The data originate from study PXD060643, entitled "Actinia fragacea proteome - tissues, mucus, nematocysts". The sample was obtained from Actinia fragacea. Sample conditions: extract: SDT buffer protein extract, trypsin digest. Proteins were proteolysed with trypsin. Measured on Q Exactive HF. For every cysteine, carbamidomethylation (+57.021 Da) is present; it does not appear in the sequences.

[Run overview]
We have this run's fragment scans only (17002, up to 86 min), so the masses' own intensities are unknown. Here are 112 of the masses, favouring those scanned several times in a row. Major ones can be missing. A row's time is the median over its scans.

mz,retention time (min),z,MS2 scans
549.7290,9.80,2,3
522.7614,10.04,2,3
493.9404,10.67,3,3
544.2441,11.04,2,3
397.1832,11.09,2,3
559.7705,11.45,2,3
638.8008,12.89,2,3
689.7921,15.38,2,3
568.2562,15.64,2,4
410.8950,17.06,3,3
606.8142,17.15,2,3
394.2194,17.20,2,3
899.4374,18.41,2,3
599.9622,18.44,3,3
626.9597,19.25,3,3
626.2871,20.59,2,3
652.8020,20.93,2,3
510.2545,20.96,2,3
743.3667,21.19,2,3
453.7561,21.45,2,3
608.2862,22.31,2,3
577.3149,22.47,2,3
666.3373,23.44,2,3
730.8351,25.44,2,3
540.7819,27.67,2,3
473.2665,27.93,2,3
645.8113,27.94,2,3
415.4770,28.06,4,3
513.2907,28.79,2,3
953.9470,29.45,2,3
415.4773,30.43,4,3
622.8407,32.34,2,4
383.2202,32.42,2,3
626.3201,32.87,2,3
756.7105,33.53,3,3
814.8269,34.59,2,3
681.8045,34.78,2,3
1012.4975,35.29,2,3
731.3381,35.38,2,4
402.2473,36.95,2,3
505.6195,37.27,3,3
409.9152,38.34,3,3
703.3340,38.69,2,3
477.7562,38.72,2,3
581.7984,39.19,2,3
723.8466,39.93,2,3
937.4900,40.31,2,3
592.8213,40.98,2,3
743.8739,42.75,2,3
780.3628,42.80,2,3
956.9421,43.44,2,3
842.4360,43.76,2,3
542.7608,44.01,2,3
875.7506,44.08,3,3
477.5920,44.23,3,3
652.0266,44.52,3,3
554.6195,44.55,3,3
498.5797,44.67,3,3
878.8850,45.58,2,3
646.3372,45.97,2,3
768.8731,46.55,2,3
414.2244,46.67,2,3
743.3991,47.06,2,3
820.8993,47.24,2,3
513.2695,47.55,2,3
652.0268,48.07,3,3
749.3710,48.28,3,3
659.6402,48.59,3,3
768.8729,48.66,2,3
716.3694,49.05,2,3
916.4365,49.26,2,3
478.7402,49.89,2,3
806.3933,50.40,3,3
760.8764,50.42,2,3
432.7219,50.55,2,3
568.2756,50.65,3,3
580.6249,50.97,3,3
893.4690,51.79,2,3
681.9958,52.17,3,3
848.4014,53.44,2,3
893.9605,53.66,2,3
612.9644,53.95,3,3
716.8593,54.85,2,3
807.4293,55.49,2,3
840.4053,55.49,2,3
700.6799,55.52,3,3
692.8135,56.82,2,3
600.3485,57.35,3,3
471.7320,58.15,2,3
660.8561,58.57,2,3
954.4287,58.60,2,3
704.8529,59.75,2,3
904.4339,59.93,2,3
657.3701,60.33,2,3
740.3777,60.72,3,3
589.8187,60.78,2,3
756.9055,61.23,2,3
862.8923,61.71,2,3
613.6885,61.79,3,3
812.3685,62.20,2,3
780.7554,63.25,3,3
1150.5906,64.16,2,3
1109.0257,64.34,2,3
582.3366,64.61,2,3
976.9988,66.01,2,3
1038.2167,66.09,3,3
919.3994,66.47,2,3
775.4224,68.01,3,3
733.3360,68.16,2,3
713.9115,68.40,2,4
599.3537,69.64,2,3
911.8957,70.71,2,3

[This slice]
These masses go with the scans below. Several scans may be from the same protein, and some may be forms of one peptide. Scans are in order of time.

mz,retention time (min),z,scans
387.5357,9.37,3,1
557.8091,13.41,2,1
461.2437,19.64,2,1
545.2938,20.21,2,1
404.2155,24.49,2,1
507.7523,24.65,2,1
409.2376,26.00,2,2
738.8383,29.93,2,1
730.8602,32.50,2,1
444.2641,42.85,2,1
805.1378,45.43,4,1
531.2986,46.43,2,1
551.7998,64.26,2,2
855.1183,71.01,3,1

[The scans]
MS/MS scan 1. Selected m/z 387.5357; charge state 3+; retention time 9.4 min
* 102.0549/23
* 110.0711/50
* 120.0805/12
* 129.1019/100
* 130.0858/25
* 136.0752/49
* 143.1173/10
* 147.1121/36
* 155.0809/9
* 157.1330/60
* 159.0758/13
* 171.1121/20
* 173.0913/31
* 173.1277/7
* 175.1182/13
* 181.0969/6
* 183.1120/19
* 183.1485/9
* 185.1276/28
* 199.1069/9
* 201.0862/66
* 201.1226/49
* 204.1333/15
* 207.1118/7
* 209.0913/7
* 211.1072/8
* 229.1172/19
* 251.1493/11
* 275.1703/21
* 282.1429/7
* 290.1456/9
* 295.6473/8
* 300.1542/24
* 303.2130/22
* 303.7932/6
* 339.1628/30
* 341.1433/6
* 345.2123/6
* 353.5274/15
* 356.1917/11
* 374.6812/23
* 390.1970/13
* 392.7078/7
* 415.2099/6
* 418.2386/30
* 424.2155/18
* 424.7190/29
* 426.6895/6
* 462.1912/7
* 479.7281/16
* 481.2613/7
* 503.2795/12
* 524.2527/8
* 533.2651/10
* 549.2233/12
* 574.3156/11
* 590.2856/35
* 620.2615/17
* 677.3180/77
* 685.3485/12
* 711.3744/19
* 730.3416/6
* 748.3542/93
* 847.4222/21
Peak labels: 129.10 (y1-H2O), 748.35 (y7), 677.32 (y6), 201.09 (int(AE)), 157.13 (a2), 201.12 (int(EV-CO)), 147.11 (y1), 590.29 (y5), 173.09 (int(AE-CO)), 339.16 (y6^2), 418.24 (y3), 185.13 (b2), 130.09 (y1-NH3), 300.15 (int(AEV)), 102.05 (E immonium), 374.68 (y7^2), 303.21 (y2), 847.42 (y8), 171.11 (int(VA)), 229.12 (int(EV)), 424.22 (y8^2), 479.73 (y9-H2O^2), 159.08 (int(AS)), 533.27 (y4), 143.12 (int(VA-CO)), 524.25 (y10^2), 211.11 (int(EV-H2O)), 295.65 (y5^2), 282.14 (int(AEV-H2O)), 730.34 (y7-H2O), 415.21 (y8-H2O^2)
Peptide candidates:
1. LAEVASGDDRK	99%
Source protein: 14-3-3-like protein 2 (LOC116286467, A0A6P8H7Y1, Actinia tenebrosa)

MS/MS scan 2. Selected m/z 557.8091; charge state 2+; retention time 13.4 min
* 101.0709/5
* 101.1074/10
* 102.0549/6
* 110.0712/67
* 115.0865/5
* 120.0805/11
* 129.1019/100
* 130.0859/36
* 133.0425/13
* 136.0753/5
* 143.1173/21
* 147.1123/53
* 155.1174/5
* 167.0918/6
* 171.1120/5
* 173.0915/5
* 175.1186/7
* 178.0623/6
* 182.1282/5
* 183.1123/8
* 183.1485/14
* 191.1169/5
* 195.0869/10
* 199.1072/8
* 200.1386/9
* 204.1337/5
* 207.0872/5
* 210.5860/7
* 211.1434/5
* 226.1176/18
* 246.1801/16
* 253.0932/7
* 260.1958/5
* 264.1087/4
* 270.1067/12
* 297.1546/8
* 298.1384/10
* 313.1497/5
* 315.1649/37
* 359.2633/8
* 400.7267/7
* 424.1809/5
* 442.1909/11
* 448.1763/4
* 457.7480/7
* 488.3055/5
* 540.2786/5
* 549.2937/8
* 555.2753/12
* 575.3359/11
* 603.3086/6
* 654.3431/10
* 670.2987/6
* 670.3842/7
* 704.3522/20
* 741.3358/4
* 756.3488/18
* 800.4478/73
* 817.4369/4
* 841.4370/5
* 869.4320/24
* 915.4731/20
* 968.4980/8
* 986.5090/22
Peak labels: 129.10 (y1-H2O), 800.45 (y7), 147.11 (y1), 315.16 (b3), 130.09 (y1-NH3), 869.43 (b8), 986.51 (y9), 915.47 (y8), 756.35 (b7), 226.12 (int(PQ)), 246.18 (y2), 555.28 (int(PQSEL)), 442.19 (int(PQSE)), 575.34 (y5), 298.14 (b3-NH3), 101.11 (a1), 654.34 (int(PQSELV)), 200.14 (b2), 968.50 (b9), 297.15 (b3-H2O), 549.29 (precursor-NH3^2), 359.26 (y3), 183.11 (b2-NH3), 400.73 (y7^2), 102.05 (E immonium), 540.28 (b5), 313.15 (int(PQS)), 182.13 (b2-H2O), 841.44 (a8), 101.07 (Q immonium), 488.31 (y4)
Peptide candidates:
1. KADPQSELVK	99%
Source protein: Uncharacterized protein LOC116289438 (LOC116289438, A0A6P8HHZ6, Actinia tenebrosa)

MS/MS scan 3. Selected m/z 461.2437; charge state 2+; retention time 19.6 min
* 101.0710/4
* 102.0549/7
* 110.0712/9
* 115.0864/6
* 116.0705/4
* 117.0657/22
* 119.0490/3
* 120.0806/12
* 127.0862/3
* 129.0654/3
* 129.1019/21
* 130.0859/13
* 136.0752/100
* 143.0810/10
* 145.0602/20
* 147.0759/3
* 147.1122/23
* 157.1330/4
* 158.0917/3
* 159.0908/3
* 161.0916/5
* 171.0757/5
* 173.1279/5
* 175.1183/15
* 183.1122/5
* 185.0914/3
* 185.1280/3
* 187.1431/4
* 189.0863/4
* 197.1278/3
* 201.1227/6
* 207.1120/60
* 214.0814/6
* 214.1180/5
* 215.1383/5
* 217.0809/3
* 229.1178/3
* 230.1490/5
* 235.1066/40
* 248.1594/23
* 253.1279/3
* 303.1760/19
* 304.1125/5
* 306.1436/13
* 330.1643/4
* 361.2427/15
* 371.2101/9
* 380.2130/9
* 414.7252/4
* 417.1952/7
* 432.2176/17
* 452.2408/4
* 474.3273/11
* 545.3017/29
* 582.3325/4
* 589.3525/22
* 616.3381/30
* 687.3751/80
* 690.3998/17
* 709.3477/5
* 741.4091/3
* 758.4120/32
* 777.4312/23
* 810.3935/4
Peak labels: 136.08 (Y immonium), 687.38 (y7), 207.11 (a2), 235.11 (b2), 758.41 (y8), 616.34 (y6), 545.30 (y5), 303.18 (y3), 432.22 (y4), 175.12 (y1), 306.14 (b3), 143.08 (int(AA)), 102.05 (E immonium), 115.09 (int(AA-CO)), 214.12 (int(AAA)), 452.24 (precursor-H2O^2), 157.13 (int(AL-CO)), 101.07 (int(GA-CO)), 129.07 (int(GA)), 158.09 (y1-NH3), 185.13 (int(AL))
Peptide candidates:
1. YAAALEGAR	99%
Source protein: Uncharacterized protein LOC116289438 (LOC116289438, A0A6P8HHZ6, Actinia tenebrosa)

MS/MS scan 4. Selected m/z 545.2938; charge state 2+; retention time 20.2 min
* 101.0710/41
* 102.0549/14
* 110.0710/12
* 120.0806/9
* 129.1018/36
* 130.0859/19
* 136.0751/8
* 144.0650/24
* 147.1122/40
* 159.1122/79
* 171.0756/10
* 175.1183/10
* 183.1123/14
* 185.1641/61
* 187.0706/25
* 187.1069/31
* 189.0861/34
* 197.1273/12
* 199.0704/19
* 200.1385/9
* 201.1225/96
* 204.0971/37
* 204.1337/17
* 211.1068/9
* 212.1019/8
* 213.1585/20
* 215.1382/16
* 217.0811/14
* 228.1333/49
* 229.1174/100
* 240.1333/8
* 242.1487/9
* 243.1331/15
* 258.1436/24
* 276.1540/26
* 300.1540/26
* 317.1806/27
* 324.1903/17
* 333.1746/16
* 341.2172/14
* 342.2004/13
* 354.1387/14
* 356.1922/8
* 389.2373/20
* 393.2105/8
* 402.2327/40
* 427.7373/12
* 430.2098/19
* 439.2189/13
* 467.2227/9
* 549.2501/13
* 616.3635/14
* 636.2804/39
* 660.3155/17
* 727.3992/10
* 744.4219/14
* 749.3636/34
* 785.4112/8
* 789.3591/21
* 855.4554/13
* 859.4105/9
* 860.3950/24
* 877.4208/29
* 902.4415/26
Peak labels: 185.16 (a2), 101.07 (Q immonium), 147.11 (y1), 636.28 (y6), 129.10 (y1-H2O), 749.36 (y7), 877.42 (y8), 276.15 (y2), 258.14 (y2-H2O), 860.40 (y8-NH3), 213.16 (b2), 430.21 (y8-H2O^2), 130.09 (y1-NH3), 324.19 (b3-NH3), 333.17 (y3), 341.22 (b3), 102.05 (E immonium), 549.25 (y5), 439.22 (y8^2), 859.41 (y8-H2O)
Peptide candidates:
1. VIQISSEGEK	99%
Source protein: Uncharacterized protein LOC116289438 (LOC116289438, A0A6P8HHZ6, Actinia tenebrosa)

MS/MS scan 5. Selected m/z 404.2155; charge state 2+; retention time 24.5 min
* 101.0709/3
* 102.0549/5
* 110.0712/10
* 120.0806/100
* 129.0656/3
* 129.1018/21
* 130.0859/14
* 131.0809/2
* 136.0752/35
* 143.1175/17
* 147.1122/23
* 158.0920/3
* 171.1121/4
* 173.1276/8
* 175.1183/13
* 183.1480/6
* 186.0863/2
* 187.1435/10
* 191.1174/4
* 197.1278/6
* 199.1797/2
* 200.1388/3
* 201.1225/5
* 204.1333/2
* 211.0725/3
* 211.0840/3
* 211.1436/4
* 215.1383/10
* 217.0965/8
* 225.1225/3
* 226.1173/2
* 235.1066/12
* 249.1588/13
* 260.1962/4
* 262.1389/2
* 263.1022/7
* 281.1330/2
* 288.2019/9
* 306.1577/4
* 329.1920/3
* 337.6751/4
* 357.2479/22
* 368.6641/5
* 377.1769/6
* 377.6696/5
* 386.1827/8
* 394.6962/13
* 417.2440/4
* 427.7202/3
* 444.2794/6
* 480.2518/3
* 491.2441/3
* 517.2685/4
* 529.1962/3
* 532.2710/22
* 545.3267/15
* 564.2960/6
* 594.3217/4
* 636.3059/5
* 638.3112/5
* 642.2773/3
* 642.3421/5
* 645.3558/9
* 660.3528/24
Peak labels: 120.08 (F immonium), 660.35 (y6), 147.11 (y1), 357.25 (y3), 129.10 (y1-H2O), 545.33 (y5), 130.09 (y1-NH3), 235.11 (a2), 263.10 (b2), 183.15 (int(PI-CO)), 444.28 (y4), 642.34 (y6-H2O), 260.20 (y2), 211.14 (int(PI))
Peptide candidates:
1. FDTSPIK	95%
Source protein: Uncharacterized protein LOC116294019 (LOC116294019, A0A6P8HLZ1, Actinia tenebrosa)

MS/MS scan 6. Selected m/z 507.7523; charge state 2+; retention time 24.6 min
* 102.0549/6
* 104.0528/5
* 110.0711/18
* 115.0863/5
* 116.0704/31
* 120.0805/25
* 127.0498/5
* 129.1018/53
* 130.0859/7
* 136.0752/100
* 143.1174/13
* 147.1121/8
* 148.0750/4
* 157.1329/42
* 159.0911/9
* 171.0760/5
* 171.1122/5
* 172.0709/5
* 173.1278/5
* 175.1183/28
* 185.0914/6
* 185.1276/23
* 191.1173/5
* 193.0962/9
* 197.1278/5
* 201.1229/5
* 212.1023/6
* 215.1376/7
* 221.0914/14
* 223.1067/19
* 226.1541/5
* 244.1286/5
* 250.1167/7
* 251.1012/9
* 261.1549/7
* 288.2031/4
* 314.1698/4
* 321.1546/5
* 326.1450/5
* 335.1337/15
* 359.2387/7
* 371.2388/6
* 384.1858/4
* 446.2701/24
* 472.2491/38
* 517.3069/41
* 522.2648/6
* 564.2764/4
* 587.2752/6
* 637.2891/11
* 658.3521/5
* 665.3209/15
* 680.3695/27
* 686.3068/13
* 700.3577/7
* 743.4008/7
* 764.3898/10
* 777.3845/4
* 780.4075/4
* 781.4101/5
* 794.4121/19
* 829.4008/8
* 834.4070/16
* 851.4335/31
Peak labels: 136.08 (Y immonium), 517.31 (y5), 851.43 (y8), 175.12 (y1), 680.37 (y6), 446.27 (y4), 794.41 (y7), 834.41 (y8-NH3), 335.13 (b3), 221.09 (b2), 193.10 (a2), 359.24 (y3), 288.20 (y2), 777.38 (y7-NH3)
Peptide candidates:
1. YGNYASAIR	99%
Source protein: Uncharacterized protein LOC116289438 (LOC116289438, A0A6P8HHZ6, Actinia tenebrosa)

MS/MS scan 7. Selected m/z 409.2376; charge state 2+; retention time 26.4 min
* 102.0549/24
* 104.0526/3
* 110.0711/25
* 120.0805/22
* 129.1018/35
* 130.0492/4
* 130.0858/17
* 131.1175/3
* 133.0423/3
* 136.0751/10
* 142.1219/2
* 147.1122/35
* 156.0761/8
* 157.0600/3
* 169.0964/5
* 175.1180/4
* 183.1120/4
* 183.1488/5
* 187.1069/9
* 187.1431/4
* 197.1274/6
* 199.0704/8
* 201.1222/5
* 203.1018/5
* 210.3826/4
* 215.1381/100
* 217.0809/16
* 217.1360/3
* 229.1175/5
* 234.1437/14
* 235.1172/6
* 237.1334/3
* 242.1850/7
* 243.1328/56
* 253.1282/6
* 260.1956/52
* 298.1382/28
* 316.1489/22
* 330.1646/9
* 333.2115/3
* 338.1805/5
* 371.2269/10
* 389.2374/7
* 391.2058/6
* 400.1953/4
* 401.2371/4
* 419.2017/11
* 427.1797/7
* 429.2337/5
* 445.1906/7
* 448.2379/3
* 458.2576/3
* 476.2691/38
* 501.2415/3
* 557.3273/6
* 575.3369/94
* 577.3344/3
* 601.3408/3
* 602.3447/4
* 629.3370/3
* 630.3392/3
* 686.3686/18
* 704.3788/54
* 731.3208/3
Peak labels: 215.14 (a2), 575.34 (y5), 243.13 (b2), 704.38 (y6), 260.20 (y2), 476.27 (y4), 129.10 (y1-H2O), 147.11 (y1), 298.14 (int(EVS-H2O)), 102.05 (E immonium), 316.15 (int(EVS)), 686.37 (y6-H2O), 130.09 (y1-NH3), 217.08 (int(SE)), 371.23 (y3-H2O), 187.11 (int(VS)), 330.16 (int(SEL)), 199.07 (int(SE-H2O)), 242.19 (y2-H2O), 389.24 (y3), 445.19 (int(EVSE)), 557.33 (y5-H2O), 169.10 (int(VS-H2O)), 429.23 (b4), 201.12 (int(EV-CO)), 229.12 (int(EV)), 401.24 (a4), 458.26 (y4-H2O)
Peptide candidates:
1. LEVSELK	95%
Source protein: c-Myc-binding protein-like (LOC116305318, A0A6P8IUT4, Actinia tenebrosa)

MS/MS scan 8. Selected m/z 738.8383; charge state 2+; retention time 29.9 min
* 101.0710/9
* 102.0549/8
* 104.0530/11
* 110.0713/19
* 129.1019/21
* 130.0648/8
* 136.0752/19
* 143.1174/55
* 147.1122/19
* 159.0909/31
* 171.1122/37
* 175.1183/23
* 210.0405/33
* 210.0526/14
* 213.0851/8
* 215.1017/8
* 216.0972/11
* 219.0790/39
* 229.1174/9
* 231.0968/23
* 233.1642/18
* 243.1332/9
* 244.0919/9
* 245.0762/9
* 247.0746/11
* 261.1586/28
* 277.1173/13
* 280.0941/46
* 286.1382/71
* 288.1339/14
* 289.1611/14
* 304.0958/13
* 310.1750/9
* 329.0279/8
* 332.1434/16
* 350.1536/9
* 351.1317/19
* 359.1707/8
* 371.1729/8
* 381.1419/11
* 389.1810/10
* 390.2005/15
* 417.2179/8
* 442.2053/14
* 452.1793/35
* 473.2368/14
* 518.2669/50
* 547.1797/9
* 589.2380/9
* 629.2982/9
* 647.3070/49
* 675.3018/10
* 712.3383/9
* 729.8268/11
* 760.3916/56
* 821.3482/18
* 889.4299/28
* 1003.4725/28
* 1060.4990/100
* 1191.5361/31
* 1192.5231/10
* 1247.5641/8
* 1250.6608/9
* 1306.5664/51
Peak labels: 1060.50 (y9), 286.14 (b3), 760.39 (y6), 143.12 (a2), 1306.57 (y11), 518.27 (y4), 647.31 (y5), 219.08 (int(DM-CO)), 171.11 (b2), 1191.54 (y10), 889.43 (y7), 1003.47 (y8), 231.10 (int(ET)), 175.12 (y1), 289.16 (y2), 304.10 (int(DMG)), 216.10 (int(NE-CO)), 247.07 (int(DM)), 729.83 (precursor-H2O^2), 104.05 (M immonium), 243.13 (int(EL)), 101.07 (Q immonium), 629.30 (y5-H2O), 244.09 (int(NE)), 215.10 (int(VD)), 102.05 (E immonium), 417.22 (y3), 213.09 (int(ET-H2O))
Peptide candidates:
1. AVDMGNELETQNR	99%
Source protein: Synaptosomal-associated protein (LOC116295592, A0A6P8I3A1, Actinia tenebrosa)

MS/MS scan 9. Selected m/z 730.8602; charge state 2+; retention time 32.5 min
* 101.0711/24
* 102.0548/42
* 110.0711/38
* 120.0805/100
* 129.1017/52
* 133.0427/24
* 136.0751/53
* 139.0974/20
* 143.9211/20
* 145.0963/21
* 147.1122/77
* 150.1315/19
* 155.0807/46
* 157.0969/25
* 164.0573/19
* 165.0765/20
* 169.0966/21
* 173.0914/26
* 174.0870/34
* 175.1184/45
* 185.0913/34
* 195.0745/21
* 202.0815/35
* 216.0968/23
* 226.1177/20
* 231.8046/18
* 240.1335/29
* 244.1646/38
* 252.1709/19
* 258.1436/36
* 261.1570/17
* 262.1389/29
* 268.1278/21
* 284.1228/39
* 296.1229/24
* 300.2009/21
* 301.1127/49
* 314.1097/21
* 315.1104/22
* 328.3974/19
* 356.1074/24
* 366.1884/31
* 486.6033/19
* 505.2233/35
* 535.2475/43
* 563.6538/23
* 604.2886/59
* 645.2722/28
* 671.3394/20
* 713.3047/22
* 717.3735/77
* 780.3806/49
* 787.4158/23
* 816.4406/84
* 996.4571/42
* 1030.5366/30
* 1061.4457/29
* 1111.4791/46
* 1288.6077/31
Peak labels: 816.44 (y7), 147.11 (y1), 717.37 (y6), 604.29 (y5), 129.10 (y1-H2O), 155.08 (b2-H2O), 102.05 (E immonium), 284.12 (b3-H2O), 505.22 (y4), 1030.54 (y9), 262.14 (y2), 645.27 (b6), 173.09 (b2), 145.10 (a2)
Peptide candidates:
1. ATEEDVVIVNEDK	99%
Source protein: Uncharacterized protein LOC116294019 (LOC116294019, A0A6P8HLZ1, Actinia tenebrosa)

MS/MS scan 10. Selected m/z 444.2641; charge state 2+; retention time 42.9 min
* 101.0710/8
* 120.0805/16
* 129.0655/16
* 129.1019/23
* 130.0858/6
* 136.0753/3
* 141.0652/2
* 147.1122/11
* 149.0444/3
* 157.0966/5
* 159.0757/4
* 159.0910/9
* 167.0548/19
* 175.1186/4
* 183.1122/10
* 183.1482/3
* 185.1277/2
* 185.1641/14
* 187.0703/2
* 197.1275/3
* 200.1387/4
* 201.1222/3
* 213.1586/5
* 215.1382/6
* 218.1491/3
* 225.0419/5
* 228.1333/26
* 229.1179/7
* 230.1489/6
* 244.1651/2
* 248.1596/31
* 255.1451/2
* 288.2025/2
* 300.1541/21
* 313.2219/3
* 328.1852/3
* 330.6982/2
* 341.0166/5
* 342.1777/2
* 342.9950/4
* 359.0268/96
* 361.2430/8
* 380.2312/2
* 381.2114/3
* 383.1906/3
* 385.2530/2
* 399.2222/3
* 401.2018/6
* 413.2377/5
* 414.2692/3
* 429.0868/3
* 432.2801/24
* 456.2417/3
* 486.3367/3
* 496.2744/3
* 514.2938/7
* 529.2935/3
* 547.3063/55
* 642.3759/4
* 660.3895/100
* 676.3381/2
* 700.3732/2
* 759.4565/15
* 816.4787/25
Peak labels: 660.39 (y6), 547.31 (y5), 248.16 (y2), 228.13 (b3), 816.48 (y8), 432.28 (y4), 129.10 (y1-H2O), 300.15 (int(LDA)), 129.07 (b2), 759.46 (y7), 185.16 (int(VL-CO)), 147.11 (y1), 361.24 (y3), 101.07 (a2), 229.12 (int(LD)), 215.14 (int(LT)), 130.09 (y1-NH3), 401.20 (int(DALT)), 230.15 (y2-H2O), 157.10 (int(GV)), 413.24 (int(LDAL)), 213.16 (int(VL)), 200.14 (a3), 642.38 (y6-H2O), 159.08 (int(DA-CO)), 456.24 (b5), 197.13 (int(LT-H2O)), 201.12 (int(LD-CO)), 328.19 (int(VLD)), 529.29 (y5-H2O), 399.22 (int(VLDA)), 414.27 (y4-H2O), 187.07 (int(DA)), 330.70 (y6^2), 185.13 (int(AL)), 380.23 (y7^2)
Peptide candidates:
1. AGVLDALTK	99%
Source protein: c-Myc-binding protein-like (LOC116305318, A0A6P8IUT4, Actinia tenebrosa)

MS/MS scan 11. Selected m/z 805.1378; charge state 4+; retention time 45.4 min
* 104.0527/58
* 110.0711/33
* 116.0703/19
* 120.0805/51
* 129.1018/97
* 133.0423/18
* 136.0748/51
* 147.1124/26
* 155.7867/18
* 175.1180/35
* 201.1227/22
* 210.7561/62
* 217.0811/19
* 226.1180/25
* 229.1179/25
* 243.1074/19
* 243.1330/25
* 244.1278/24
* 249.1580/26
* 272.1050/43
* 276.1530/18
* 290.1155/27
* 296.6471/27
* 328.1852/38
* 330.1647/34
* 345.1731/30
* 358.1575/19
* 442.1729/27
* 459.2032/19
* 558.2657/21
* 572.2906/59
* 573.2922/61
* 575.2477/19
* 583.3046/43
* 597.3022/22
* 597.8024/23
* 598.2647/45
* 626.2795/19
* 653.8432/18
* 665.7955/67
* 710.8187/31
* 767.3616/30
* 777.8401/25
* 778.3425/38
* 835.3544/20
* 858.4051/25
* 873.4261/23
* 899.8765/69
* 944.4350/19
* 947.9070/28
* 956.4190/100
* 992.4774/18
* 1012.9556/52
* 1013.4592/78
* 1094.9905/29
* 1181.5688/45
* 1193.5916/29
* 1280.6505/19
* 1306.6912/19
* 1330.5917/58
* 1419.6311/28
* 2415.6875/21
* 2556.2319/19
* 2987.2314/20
Peak labels: 956.42 (y16^2), 1013.46 (y17^2 M+1), 899.88 (y15^2), 665.80 (y11^2), 1330.59 (y11), 1012.96 (y17^2), 120.08 (F immonium), 136.07 (Y immonium), 598.26 (y5), 778.34 (y13^2 M+1), 328.19 (b6-H2O^2), 175.12 (y1), 110.07 (H immonium), 345.17 (b3), 1193.59 (b10), 947.91 (y16-NH3^2), 777.84 (y13^2), 226.12 (b2-H2O), 244.13 (b2), 597.80 (b10^2 M+1), 597.30 (b10^2), 835.35 (y14^2), 1306.69 (b11), 358.16 (int(DEL)), 653.84 (b11^2), 133.04 (C(cam) immonium)
Peptide candidates:
1. KDTVTKDELYILEDSHPQCSFIGHNDR	90%
Source protein: Fascin (LOC116297236, A0A6P8I187, Actinia tenebrosa)

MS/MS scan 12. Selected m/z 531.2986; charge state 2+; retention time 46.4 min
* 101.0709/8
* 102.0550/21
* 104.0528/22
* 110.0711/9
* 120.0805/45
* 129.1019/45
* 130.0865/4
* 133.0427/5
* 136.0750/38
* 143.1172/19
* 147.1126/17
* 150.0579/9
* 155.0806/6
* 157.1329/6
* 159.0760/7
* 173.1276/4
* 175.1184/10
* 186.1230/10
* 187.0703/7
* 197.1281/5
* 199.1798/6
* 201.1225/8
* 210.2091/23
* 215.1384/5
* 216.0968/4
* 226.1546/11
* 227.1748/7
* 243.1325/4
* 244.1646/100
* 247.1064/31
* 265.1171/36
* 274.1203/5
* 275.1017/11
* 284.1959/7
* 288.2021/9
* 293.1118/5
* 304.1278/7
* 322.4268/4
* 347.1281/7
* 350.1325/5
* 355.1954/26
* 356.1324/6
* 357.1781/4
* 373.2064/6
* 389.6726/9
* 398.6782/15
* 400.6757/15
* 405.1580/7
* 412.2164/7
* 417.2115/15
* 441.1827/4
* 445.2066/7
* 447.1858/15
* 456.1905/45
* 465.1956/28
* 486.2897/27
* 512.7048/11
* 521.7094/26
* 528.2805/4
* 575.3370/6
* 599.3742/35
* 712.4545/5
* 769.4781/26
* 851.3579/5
Peak labels: 244.16 (y2), 129.10 (y1-H2O), 136.08 (Y immonium), 265.12 (a2), 599.37 (y5), 486.29 (y4), 769.48 (y7), 355.20 (y3-H2O), 102.06 (a1), 147.11 (y1), 275.10 (b2-H2O), 226.15 (y2-H2O), 284.20 (int(GLI)), 445.21 (b4-H2O), 373.21 (y3), 350.13 (b3), 293.11 (b2), 712.45 (y6), 130.09 (y1-NH3)
Peptide candidates:
1. EYGLILEPK	99%
Source protein: Calcyphosin-like protein isoform X1 (LOC116299161, A0A6P8I8T6, Actinia tenebrosa)

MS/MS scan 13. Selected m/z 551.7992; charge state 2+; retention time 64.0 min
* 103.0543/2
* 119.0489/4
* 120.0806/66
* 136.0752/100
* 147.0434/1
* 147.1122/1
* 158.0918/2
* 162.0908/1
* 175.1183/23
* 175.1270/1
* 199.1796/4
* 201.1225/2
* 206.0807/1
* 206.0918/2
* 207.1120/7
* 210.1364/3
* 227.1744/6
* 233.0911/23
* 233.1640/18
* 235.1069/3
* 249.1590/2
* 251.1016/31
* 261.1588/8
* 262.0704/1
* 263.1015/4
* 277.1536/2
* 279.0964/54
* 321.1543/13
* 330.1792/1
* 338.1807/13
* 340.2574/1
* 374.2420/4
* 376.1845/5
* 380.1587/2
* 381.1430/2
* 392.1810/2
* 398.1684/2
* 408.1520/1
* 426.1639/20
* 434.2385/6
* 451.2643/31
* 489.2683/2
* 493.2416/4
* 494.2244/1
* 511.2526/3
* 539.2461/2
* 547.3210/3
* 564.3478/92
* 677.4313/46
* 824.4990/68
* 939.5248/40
Peak labels: no ion series assigned
Peptide candidates: no confident match

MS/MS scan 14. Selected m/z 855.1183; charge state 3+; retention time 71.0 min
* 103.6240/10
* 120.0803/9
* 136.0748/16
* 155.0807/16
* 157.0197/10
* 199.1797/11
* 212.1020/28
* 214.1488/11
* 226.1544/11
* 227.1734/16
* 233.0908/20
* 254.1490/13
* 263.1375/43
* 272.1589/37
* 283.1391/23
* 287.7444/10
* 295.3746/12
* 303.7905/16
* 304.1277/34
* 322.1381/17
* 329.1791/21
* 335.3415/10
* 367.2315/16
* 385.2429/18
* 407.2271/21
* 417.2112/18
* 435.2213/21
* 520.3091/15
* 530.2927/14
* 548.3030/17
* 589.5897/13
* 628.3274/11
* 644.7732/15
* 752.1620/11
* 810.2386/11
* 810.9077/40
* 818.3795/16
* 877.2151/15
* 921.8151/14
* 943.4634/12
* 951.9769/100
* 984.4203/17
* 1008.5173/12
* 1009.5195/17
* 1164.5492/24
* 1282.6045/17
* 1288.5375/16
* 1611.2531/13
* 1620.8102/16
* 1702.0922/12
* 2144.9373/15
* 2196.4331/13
Peak labels: 951.98 (y18^2), 810.91 (y15^2), 272.16 (int(SAI)), 304.13 (b3-H2O), 283.14 (int(PNA)), 407.23 (a4), 435.22 (b4), 233.09 (b2-H2O), 385.24 (int(SAIL)), 417.21 (b4-H2O), 548.30 (b5), 322.14 (b3), 1282.60 (y11), 818.38 (y7), 136.07 (Y immonium), 1620.81 (y15), 520.31 (a5), 530.29 (b5-H2O), 254.15 (int(SAI-H2O)), 1008.52 (y19^2), 943.46 (y18-NH3^2)
Peptide candidates:
1. YSAILIPNAPGALHDLVNDEELAK	90%
Source protein: Glutamine amidotransferase-like class 1 domain-containing protein 1 (LOC116295853, A0A6P8I4F6, Actinia tenebrosa)

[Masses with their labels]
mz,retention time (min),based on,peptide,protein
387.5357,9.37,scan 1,LAEVASGDDRK,14-3-3-like protein 2 (A0A6P8H7Y1)
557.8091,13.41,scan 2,KADPQSELVK,Uncharacterized protein LOC116289438 (A0A6P8HHZ6)
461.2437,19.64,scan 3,YAAALEGAR,Uncharacterized protein LOC116289438 (A0A6P8HHZ6)
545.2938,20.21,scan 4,VIQISSEGEK,Uncharacterized protein LOC116289438 (A0A6P8HHZ6)
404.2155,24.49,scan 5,FDTSPIK,Uncharacterized protein LOC116294019 (A0A6P8HLZ1)
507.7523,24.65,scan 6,YGNYASAIR,Uncharacterized protein LOC116289438 (A0A6P8HHZ6)
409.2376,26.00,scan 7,LEVSELK,c-Myc-binding protein-like (A0A6P8IUT4)
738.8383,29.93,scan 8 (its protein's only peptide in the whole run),AVDMGNELETQNR,Synaptosomal-associated protein (A0A6P8I3A1) (rests on one peptide)
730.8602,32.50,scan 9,ATEEDVVIVNEDK,Uncharacterized protein LOC116294019 (A0A6P8HLZ1)
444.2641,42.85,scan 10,AGVLDALTK,c-Myc-binding protein-like (A0A6P8IUT4)
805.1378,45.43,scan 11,KDTVTKDELYILEDSHPQCSFIGHNDR,Fascin (A0A6P8I187)
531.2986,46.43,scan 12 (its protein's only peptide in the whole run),EYGLILEPK,Calcyphosin-like protein isoform X1 (A0A6P8I8T6) (rests on one peptide)
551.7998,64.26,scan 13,unlabelled,-
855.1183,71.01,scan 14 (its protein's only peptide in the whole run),YSAILIPNAPGALHDLVNDEELAK,Glutamine amidotransferase-like class 1 domain-containing protein 1 (A0A6P8I4F6) (rests on one peptide)

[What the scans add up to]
- Scans 2, 3, 4 and 6: 4 peptides of Uncharacterized protein LOC116289438 (LOC116289438, A0A6P8HHZ6, Actinia tenebrosa). These scans cover residues 61-79, 84-92 and 169-178 of its 346 residues.
- Scans 5 and 9: 2 peptides of Uncharacterized protein LOC116294019 (LOC116294019, A0A6P8HLZ1, Actinia tenebrosa). These scans cover residues 335-347 and 763-769 of its 4238 residues.
- Scans 7 and 10: 2 peptides of c-Myc-binding protein-like (LOC116305318, A0A6P8IUT4, Actinia tenebrosa). These scans cover residues 22-30 and 68-74 of its 104 residues.